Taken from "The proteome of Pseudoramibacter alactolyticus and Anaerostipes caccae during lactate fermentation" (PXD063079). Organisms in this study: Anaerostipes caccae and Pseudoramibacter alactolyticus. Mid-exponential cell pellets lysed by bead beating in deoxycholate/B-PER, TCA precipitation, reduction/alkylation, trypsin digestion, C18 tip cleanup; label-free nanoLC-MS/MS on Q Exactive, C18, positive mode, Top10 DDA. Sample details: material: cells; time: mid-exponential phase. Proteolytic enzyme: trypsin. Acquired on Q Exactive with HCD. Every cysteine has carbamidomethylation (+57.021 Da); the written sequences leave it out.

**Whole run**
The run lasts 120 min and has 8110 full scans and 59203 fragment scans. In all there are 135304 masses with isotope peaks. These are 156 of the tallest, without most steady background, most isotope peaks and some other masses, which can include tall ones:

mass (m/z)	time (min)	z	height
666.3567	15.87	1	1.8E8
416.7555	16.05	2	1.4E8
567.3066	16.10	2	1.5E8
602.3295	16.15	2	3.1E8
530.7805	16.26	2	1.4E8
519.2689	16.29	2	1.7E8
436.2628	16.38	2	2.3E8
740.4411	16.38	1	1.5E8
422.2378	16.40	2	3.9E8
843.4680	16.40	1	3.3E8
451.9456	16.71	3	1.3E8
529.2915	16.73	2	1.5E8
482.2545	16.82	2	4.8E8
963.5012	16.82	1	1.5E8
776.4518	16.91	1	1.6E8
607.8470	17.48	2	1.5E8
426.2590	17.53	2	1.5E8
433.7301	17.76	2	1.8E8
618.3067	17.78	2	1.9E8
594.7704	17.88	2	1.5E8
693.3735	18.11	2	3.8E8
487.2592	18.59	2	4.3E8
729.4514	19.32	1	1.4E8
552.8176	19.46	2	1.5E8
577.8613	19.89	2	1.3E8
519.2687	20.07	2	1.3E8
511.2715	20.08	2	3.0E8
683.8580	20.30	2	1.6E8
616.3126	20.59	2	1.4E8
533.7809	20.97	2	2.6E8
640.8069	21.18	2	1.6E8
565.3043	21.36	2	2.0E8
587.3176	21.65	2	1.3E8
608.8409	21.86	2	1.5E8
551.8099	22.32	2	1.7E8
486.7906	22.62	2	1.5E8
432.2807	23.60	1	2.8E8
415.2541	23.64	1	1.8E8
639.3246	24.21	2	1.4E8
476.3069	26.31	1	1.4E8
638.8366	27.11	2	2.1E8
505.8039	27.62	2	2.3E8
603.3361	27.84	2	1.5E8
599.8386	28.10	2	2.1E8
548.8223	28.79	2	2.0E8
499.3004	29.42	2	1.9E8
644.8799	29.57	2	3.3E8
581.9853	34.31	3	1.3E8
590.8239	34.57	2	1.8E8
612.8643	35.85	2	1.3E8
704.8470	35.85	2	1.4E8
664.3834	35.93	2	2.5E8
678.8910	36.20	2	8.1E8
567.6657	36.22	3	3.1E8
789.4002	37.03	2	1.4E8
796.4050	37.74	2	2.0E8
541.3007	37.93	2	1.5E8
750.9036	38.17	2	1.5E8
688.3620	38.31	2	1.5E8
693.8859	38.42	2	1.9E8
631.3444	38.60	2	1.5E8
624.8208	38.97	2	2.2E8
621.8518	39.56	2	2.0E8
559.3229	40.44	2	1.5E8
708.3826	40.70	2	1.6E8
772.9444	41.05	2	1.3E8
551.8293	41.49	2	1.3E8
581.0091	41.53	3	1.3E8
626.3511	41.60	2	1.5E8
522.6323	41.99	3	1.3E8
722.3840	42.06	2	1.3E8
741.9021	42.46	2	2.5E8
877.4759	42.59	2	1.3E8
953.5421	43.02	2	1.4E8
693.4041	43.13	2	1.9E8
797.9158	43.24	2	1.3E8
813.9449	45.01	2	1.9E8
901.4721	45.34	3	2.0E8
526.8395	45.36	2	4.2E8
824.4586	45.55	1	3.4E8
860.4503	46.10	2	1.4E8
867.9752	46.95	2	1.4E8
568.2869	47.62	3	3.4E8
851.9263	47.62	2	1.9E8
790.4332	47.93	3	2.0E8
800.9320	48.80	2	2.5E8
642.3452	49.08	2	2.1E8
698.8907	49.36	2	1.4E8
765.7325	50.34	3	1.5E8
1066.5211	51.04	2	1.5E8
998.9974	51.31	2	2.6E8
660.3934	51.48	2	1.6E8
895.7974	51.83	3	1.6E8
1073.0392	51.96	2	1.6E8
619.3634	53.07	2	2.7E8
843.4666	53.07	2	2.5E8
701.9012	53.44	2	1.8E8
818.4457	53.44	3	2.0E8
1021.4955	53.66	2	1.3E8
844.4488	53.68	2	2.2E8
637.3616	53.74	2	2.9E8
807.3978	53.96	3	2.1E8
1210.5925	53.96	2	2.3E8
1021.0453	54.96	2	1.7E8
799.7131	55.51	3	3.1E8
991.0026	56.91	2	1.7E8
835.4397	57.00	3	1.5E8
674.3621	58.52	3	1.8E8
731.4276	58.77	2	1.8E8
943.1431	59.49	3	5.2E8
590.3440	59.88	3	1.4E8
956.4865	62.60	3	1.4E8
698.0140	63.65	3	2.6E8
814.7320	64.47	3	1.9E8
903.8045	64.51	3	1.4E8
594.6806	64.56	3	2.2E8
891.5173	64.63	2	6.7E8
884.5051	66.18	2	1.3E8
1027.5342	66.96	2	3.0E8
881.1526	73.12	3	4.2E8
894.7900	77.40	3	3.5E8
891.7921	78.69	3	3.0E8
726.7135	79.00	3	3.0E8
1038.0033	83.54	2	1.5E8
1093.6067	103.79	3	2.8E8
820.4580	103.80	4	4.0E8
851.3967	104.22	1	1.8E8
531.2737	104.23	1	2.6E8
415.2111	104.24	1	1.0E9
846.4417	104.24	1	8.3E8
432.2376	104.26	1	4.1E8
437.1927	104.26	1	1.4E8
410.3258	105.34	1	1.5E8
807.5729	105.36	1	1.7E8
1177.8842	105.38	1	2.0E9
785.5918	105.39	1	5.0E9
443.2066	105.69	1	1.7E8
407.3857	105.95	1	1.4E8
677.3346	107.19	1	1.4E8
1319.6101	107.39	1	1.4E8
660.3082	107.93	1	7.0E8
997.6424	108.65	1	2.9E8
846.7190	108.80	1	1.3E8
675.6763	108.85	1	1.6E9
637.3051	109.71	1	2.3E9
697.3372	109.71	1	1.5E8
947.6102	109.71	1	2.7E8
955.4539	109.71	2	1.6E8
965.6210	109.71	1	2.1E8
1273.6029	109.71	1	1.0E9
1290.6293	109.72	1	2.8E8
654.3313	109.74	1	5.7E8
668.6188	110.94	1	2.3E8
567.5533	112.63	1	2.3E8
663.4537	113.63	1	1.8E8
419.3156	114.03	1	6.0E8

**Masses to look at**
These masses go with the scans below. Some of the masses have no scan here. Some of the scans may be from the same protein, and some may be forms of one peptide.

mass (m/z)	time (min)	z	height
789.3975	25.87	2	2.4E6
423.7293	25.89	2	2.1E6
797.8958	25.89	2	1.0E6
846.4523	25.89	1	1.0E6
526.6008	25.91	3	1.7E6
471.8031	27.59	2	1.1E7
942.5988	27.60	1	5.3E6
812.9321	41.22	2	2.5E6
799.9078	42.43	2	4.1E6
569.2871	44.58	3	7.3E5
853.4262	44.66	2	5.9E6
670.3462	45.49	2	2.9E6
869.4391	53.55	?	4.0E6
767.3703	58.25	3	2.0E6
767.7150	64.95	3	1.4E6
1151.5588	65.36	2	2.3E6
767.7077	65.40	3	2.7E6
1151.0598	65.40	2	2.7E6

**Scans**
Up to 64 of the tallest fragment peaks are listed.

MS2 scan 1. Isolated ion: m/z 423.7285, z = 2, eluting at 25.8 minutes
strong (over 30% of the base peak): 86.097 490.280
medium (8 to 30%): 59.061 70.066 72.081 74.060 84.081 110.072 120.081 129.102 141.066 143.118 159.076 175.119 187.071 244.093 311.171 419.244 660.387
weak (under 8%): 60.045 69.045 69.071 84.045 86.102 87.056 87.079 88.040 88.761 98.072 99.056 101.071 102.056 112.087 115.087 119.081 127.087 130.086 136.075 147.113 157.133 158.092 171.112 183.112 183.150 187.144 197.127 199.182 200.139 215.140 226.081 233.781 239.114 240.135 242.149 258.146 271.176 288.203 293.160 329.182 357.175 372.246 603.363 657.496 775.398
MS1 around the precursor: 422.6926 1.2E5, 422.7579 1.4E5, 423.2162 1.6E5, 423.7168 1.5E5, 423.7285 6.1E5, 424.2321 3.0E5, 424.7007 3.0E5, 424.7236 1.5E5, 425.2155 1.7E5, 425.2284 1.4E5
Best hit: ADGLAMLR (0.99)
Peak identities:
m/z 86.097: imm(L/I)
m/z 88.040: imm(D)
m/z 112.087: imm(R-NH3)
m/z 143.118: int. GL-CO
m/z 158.092: y1-NH3
m/z 159.076: a2
m/z 171.112: int. GL
m/z 175.119: y1
m/z 187.071: b2
m/z 226.081: b3-H2O
m/z 242.149: int. GLA
m/z 244.093: b3
m/z 271.176: y2-NH3
m/z 288.203: y2
m/z 329.182: a4
m/z 357.175: b4
m/z 419.244: y3
m/z 490.280: y4
m/z 603.363: y5
m/z 660.387: y6

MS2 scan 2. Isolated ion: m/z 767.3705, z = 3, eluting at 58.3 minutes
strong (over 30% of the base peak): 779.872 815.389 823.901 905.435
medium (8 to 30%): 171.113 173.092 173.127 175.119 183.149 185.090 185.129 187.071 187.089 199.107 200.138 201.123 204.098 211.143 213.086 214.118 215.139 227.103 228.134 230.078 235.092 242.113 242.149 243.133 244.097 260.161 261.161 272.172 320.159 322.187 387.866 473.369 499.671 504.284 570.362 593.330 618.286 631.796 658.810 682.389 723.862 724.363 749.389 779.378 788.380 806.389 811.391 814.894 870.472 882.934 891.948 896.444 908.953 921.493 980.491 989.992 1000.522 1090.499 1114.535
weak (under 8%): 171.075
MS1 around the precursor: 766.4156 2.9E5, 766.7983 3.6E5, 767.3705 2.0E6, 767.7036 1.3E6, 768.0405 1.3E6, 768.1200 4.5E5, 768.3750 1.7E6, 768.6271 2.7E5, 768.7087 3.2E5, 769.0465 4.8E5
Best hit: unknown

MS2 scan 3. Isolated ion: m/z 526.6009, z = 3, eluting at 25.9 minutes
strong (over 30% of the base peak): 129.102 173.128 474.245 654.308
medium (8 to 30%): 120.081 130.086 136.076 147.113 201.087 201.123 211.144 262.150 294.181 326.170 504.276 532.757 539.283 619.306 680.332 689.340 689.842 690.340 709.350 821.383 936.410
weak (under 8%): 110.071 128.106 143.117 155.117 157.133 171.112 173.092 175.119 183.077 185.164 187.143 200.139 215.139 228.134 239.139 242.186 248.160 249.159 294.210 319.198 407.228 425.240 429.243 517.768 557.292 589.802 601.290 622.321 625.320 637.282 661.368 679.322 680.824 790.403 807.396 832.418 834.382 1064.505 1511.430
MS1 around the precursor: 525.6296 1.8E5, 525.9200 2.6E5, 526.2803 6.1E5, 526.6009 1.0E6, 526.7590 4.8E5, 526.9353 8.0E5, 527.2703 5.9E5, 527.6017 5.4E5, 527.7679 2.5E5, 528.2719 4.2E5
Best hit: SIEALKDMADGQATK (0.99)
Peak identities:
m/z 129.102: y1-H2O
m/z 130.086: y1-NH3
m/z 147.113: y1
m/z 173.092: int. AT
m/z 173.128: a2
m/z 183.077: int. EA-H2O
m/z 201.087: int. EA
m/z 201.123: b2
m/z 242.186: int. LK
m/z 248.160: y2
m/z 319.198: y3
m/z 429.243: y4-H2O
m/z 504.276: y5
m/z 532.757: y10^2+
m/z 601.290: y6-H2O
m/z 619.306: y6
m/z 680.332: y13-H2O^2+
m/z 680.824: y13-NH3^2+
m/z 689.340: y13^2+
m/z 689.842: y13^2+ isotope
m/z 690.340: y7
m/z 821.383: y8
m/z 936.410: y9
m/z 1064.505: y10

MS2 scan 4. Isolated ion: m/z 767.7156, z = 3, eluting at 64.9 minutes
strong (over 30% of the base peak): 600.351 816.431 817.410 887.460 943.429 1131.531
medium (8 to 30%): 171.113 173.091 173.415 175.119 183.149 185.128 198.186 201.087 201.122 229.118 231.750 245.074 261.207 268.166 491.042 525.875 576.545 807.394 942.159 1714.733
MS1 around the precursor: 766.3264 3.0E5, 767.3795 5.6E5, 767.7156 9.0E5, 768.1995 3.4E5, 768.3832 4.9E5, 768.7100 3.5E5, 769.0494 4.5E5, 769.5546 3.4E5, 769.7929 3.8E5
Best hit: EAINGQMQAILDEATDPWGIK as its M+1 isotope (0.90)
Peak identities:
m/z 171.113: int. GI
m/z 173.091: a2
m/z 185.128: int. AI
m/z 201.087: b2
m/z 201.122: int. LD-CO
m/z 229.118: int. LD
m/z 245.074: int. DE
m/z 600.351: y5
m/z 816.431: y7
m/z 887.460: y8
m/z 943.429: b9
m/z 1131.531: y10

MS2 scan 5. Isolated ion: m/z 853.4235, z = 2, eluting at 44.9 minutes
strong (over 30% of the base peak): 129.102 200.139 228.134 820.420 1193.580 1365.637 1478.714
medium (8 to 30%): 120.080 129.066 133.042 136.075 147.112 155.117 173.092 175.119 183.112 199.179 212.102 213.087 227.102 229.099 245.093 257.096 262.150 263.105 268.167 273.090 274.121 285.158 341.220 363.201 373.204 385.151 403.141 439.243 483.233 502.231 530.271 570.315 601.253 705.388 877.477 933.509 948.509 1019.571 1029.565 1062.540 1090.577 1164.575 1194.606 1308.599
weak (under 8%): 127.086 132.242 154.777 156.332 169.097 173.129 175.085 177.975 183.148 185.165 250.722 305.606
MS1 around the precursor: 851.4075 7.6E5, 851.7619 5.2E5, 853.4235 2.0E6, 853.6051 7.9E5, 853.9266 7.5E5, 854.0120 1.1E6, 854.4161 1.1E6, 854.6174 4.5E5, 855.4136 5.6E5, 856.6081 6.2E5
Best hit: NIIGDMELDQTLTSR (0.99)
Peak identities:
m/z 175.119: y1
m/z 200.139: a2
m/z 228.134: b2
m/z 262.150: y2
m/z 341.220: b3
m/z 363.201: y3
m/z 705.388: y6
m/z 820.420: y7
m/z 933.509: y8
m/z 1062.540: y9
m/z 1193.580: y10
m/z 1308.599: y11
m/z 1365.637: y12
m/z 1478.714: y13

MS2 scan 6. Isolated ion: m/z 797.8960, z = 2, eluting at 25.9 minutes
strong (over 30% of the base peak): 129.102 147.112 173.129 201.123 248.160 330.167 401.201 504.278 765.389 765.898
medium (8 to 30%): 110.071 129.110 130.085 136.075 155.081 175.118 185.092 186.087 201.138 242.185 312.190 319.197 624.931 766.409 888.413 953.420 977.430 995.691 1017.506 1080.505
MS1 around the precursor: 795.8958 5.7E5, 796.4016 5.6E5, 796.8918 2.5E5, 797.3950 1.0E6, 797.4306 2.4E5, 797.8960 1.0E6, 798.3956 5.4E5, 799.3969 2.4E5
Best hit: SIEALKDM[Oxidation]ADGQATK as its M+1 isotope (0.99)
Peak identities:
m/z 129.102: y1-H2O
m/z 130.085: y1-NH3
m/z 147.112: y1
m/z 173.129: a2
m/z 186.087: int. GQ
m/z 201.123: b2
m/z 242.185: int. LK
m/z 248.160: y2
m/z 319.197: y3
m/z 330.167: b3
m/z 401.201: b4
m/z 504.278: y5
m/z 765.389: parent-CH4SO^2+
m/z 1080.505: y10

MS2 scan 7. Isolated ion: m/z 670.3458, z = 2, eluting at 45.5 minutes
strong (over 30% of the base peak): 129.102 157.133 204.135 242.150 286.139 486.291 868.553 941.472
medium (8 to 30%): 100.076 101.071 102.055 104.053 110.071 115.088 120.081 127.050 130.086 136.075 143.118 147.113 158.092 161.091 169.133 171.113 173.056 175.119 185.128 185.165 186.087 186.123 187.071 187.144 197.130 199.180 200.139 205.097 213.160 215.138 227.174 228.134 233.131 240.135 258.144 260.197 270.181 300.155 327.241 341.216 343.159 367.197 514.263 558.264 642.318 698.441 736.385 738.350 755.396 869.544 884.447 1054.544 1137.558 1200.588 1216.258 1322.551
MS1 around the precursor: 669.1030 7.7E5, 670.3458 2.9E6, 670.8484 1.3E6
Best hit: GDIIGELQFYGK (0.99)
Peak identities:
m/z 101.071: imm(Q)
m/z 102.055: imm(E)
m/z 120.081: imm(F)
m/z 129.102: y1-H2O
m/z 130.086: y1-NH3
m/z 136.075: imm(Y)
m/z 147.113: y1
m/z 173.056: b2
m/z 186.123: y2-H2O
m/z 204.135: y2
m/z 258.144: a3
m/z 286.139: b3
m/z 300.155: int. IGE
m/z 367.197: y3
m/z 514.263: y4
m/z 642.318: y5
m/z 755.396: y6
m/z 884.447: y7
m/z 941.472: y8
m/z 1054.544: y9

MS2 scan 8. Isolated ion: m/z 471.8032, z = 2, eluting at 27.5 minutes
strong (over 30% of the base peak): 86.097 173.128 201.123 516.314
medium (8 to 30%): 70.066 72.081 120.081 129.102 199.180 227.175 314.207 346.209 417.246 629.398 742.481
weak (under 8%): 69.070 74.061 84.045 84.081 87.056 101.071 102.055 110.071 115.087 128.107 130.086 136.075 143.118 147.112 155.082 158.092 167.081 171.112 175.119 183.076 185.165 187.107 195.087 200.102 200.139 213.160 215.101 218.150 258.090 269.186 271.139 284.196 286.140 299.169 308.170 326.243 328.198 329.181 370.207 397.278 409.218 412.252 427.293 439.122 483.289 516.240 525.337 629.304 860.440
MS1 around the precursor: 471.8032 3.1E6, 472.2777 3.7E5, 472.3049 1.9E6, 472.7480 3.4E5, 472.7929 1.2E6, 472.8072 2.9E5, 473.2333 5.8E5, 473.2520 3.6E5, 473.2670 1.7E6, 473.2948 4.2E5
Best hit: SLLLVAQAK (0.99)
Peak identities:
m/z 72.081: imm(V)
m/z 84.045: imm(Q-NH3)
m/z 84.081: imm(K-NH3)
m/z 86.097: imm(L/I)
m/z 101.071: imm(Q)
m/z 129.102: y1-H2O
m/z 130.086: y1-NH3
m/z 143.118: int. VA-CO
m/z 147.112: y1
m/z 171.112: int. VA
m/z 173.128: a2
m/z 185.165: int. LV-CO
m/z 199.180: int. LL-CO
m/z 200.102: int. AQ
m/z 200.139: y2-H2O
m/z 201.123: b2
m/z 213.160: int. LV
m/z 218.150: y2
m/z 227.175: int. LL
m/z 271.139: int. AQA
m/z 284.196: int. LVA
m/z 299.169: int. VAQ
m/z 314.207: b3
m/z 326.243: int. LLV
m/z 328.198: y3-H2O
m/z 329.181: y3-NH3
m/z 346.209: y3
m/z 370.207: int. VAQA
m/z 397.278: int. LLVA
m/z 417.246: y4
m/z 427.293: b4
m/z 516.314: y5
m/z 629.398: y6
m/z 742.481: y7

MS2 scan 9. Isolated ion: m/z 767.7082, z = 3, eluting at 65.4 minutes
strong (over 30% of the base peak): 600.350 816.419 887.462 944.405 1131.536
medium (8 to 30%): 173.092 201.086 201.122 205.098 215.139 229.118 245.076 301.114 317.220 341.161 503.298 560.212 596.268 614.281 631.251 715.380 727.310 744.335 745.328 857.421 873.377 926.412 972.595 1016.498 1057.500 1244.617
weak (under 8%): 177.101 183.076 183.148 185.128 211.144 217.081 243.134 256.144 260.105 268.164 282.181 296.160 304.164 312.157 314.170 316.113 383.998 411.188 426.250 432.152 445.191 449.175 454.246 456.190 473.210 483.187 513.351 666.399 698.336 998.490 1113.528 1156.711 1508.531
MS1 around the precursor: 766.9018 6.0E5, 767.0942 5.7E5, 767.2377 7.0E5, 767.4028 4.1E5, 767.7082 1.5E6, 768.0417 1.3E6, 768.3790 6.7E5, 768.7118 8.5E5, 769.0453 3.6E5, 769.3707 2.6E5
Best hit: EAIN[Deamidated]GQMQAILDEATDPWGIK (0.95)
Peak identities:
m/z 173.092: a2
m/z 183.076: b2-H2O
m/z 185.128: int. AI
m/z 201.086: b2
m/z 201.122: int. IN[Deamidated]-CO
m/z 217.081: int. TD
m/z 229.118: int. IN[Deamidated]
m/z 245.076: int. DE
m/z 260.105: int. QM
m/z 296.160: b3-H2O
m/z 301.114: int. N[Deamidated]GQ
m/z 314.170: b3
m/z 316.113: int. DEA
m/z 317.220: y3
m/z 341.161: int. PWG
m/z 411.188: b4-H2O
m/z 432.152: int. N[Deamidated]GQM
m/z 454.246: int. PWGI
m/z 456.190: int. DPWG
m/z 503.298: y4
m/z 596.268: b6-H2O
m/z 600.350: y5
m/z 614.281: b6
m/z 715.380: y6
m/z 727.310: b7-H2O
m/z 745.328: b7
m/z 816.419: y7
m/z 873.377: b8
m/z 887.462: y8
m/z 926.412: b9-H2O
m/z 944.405: b9
m/z 998.490: y9-H2O
m/z 1016.498: y9
m/z 1057.500: b10
m/z 1113.528: y10-H2O
m/z 1131.536: y10
m/z 1244.617: y11

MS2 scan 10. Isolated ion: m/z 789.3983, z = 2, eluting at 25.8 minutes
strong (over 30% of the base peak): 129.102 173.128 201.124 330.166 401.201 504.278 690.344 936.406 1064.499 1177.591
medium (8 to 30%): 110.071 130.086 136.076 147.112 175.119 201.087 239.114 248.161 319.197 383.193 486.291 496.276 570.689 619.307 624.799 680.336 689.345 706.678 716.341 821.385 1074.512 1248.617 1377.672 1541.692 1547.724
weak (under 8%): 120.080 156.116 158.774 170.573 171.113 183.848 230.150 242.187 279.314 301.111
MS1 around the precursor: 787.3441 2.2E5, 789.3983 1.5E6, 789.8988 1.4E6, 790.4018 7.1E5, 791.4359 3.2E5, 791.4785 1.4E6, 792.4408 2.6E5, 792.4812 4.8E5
Same neutral mass as scan 3, at another charge and at about the same time. Shared peaks include that scan's y3, y5, y6, y7, y8, y9, y10 and y13^2+.
Best hit: SIEALKDMADGQATK (0.99)
Peak identities:
m/z 129.102: y1-H2O
m/z 130.086: y1-NH3
m/z 147.112: y1
m/z 173.128: a2
m/z 201.087: int. EA
m/z 201.124: b2
m/z 230.150: y2-H2O
m/z 242.187: int. LK
m/z 248.161: y2
m/z 319.197: y3
m/z 330.166: b3
m/z 383.193: b4-H2O
m/z 401.201: b4
m/z 496.276: b5-H2O
m/z 504.278: y5
m/z 619.307: y6
m/z 680.336: y13-H2O^2+
m/z 689.345: y13^2+
m/z 690.344: y7
m/z 716.341: b14^2+
m/z 821.385: y8
m/z 936.406: y9
m/z 1064.499: y10
m/z 1074.512: b10
m/z 1177.591: y11
m/z 1248.617: y12
m/z 1377.672: y13

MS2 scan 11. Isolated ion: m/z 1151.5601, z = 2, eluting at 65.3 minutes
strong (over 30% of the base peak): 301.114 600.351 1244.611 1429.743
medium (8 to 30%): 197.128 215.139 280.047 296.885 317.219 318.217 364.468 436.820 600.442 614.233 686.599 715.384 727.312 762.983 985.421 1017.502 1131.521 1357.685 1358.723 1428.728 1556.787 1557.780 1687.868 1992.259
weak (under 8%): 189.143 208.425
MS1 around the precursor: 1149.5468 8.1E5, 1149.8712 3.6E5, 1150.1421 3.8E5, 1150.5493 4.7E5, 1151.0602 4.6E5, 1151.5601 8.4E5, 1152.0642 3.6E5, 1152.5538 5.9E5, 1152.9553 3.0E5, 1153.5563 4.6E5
Best hit: EAIN[Deamidated]GQMQAILDEATDPWGIK as its M+1 isotope (0.85) or another sequence or form (0.15)
Peak identities:
m/z 301.114: int. N[Deamidated]GQ
m/z 317.219: y3
m/z 600.351: y5
m/z 715.384: y6
m/z 727.312: b7-H2O
m/z 1131.521: y10
m/z 1244.611: y11
m/z 1357.685: y12
m/z 1428.728: y13
m/z 1429.743: y13 isotope
m/z 1556.787: y14
m/z 1557.780: y14 isotope
m/z 1687.868: y15

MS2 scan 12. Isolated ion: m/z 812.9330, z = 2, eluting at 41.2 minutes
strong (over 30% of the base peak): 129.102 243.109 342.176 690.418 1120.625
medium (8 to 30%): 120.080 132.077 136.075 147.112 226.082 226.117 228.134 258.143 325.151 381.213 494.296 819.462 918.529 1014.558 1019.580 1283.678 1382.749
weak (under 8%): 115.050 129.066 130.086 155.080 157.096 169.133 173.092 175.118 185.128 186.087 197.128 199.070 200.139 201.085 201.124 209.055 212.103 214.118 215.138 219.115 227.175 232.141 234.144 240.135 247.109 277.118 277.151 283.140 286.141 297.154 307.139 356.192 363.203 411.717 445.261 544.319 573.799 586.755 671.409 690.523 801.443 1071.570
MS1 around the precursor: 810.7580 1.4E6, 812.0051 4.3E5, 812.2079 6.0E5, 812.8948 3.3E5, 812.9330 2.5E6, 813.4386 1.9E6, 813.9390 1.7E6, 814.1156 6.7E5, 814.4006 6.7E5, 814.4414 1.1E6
Best hit: NQVYTTVEPVLFSK (0.99)
Peak identities:
m/z 120.080: imm(F)
m/z 129.102: y1-H2O
m/z 130.086: y1-NH3
m/z 136.075: imm(Y)
m/z 147.112: y1
m/z 169.133: int. PV-CO
m/z 197.128: int. PV
m/z 200.139: int. QV-CO
m/z 201.124: int. TV
m/z 226.082: b2-NH3
m/z 228.134: int. QV
m/z 234.144: y2
m/z 243.109: b2
m/z 325.151: b3-NH3
m/z 342.176: b3
m/z 363.203: y3-H2O
m/z 381.213: y3
m/z 494.296: y4
m/z 690.418: y6
m/z 801.443: y7-H2O
m/z 819.462: y7
m/z 918.529: y8
m/z 1019.580: y9
m/z 1120.625: y10
m/z 1283.678: y11
m/z 1382.749: y12

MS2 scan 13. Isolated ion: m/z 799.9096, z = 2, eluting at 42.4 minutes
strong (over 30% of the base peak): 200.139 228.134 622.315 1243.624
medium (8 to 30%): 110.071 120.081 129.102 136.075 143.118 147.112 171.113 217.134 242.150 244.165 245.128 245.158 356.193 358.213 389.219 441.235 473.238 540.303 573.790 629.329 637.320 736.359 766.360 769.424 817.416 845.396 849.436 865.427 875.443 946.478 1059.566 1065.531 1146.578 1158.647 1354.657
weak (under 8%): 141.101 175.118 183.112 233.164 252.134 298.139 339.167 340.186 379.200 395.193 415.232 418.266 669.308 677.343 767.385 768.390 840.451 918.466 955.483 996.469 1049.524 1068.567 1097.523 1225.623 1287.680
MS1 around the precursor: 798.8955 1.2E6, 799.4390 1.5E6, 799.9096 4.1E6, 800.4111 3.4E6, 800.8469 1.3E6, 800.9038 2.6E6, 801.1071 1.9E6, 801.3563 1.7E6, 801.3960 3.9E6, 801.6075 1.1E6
Best hit: NIQPPAEIEEVMTK (0.99)
Peak identities:
m/z 129.102: y1-H2O
m/z 147.112: y1
m/z 200.139: a2
m/z 228.134: b2
m/z 242.150: int. IQ
m/z 298.139: int. PAE
m/z 339.167: b3-NH3
m/z 356.193: b3
m/z 379.200: y3
m/z 395.193: int. PPAE
m/z 573.790: y10^2+
m/z 622.315: y11^2+
m/z 637.320: int. PPAEIE
m/z 669.308: int. PAEIEE
m/z 677.343: y12-H2O^2+
m/z 736.359: y6
m/z 849.436: y7
m/z 1049.524: y9
m/z 1146.578: y10
m/z 1225.623: y11-H2O
m/z 1243.624: y11
m/z 1354.657: y12-NH3

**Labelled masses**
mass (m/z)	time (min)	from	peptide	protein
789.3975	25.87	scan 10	SIEALKDMADGQATK	SPFH/Band 7/PHB domain protein (E6MHI7)
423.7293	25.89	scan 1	ADGLAMLR	SPFH/Band 7/PHB domain protein (E6MHI7)
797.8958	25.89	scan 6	SIEALKDM[Oxidation]ADGQATK as its M+1 isotope	SPFH/Band 7/PHB domain protein (E6MHI7)
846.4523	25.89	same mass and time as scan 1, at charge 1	ADGLAMLR	SPFH/Band 7/PHB domain protein (E6MHI7)
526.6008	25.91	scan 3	SIEALKDMADGQATK	SPFH/Band 7/PHB domain protein (E6MHI7)
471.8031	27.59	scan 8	SLLLVAQAK	SPFH/Band 7/PHB domain protein (E6MHI7)
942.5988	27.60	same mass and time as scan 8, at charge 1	SLLLVAQAK	SPFH/Band 7/PHB domain protein (E6MHI7)
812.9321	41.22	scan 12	NQVYTTVEPVLFSK	Homoserine dehydrogenase (E6MEF0)
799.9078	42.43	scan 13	NIQPPAEIEEVMTK	SPFH/Band 7/PHB domain protein (E6MHI7)
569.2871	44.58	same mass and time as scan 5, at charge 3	NIIGDMELDQTLTSR	SPFH/Band 7/PHB domain protein (E6MHI7)
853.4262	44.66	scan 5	NIIGDMELDQTLTSR	SPFH/Band 7/PHB domain protein (E6MHI7)
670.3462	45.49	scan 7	GDIIGELQFYGK	Homoserine dehydrogenase (E6MEF0)
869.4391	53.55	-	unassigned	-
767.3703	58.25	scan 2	unassigned	-
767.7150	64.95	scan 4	EAINGQMQAILDEATDPWGIK as its M+1 isotope	SPFH/Band 7/PHB domain protein (E6MHI7)
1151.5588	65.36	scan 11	EAIN[Deamidated]GQMQAILDEATDPWGIK as its M+1 isotope	SPFH/Band 7/PHB domain protein (E6MHI7)
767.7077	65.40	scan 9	EAIN[Deamidated]GQMQAILDEATDPWGIK	SPFH/Band 7/PHB domain protein (E6MHI7)
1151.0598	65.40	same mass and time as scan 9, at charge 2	EAIN[Deamidated]GQMQAILDEATDPWGIK	SPFH/Band 7/PHB domain protein (E6MHI7)

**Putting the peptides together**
- Scans 1, 3, 4, 5, 6, 8, 9, 10, 11 and 13: 6 peptides of SPFH/Band 7/PHB domain protein (HMP0721_1472, E6MHI7). These scans cover residues 116-151, 159-172, 226-242 and 255-269 of its 311 residues.
- Scans 7 and 12: 2 peptides of Homoserine dehydrogenase (HMP0721_0383, E6MEF0). These scans cover residues 255-268 and 286-297 of its 414 residues.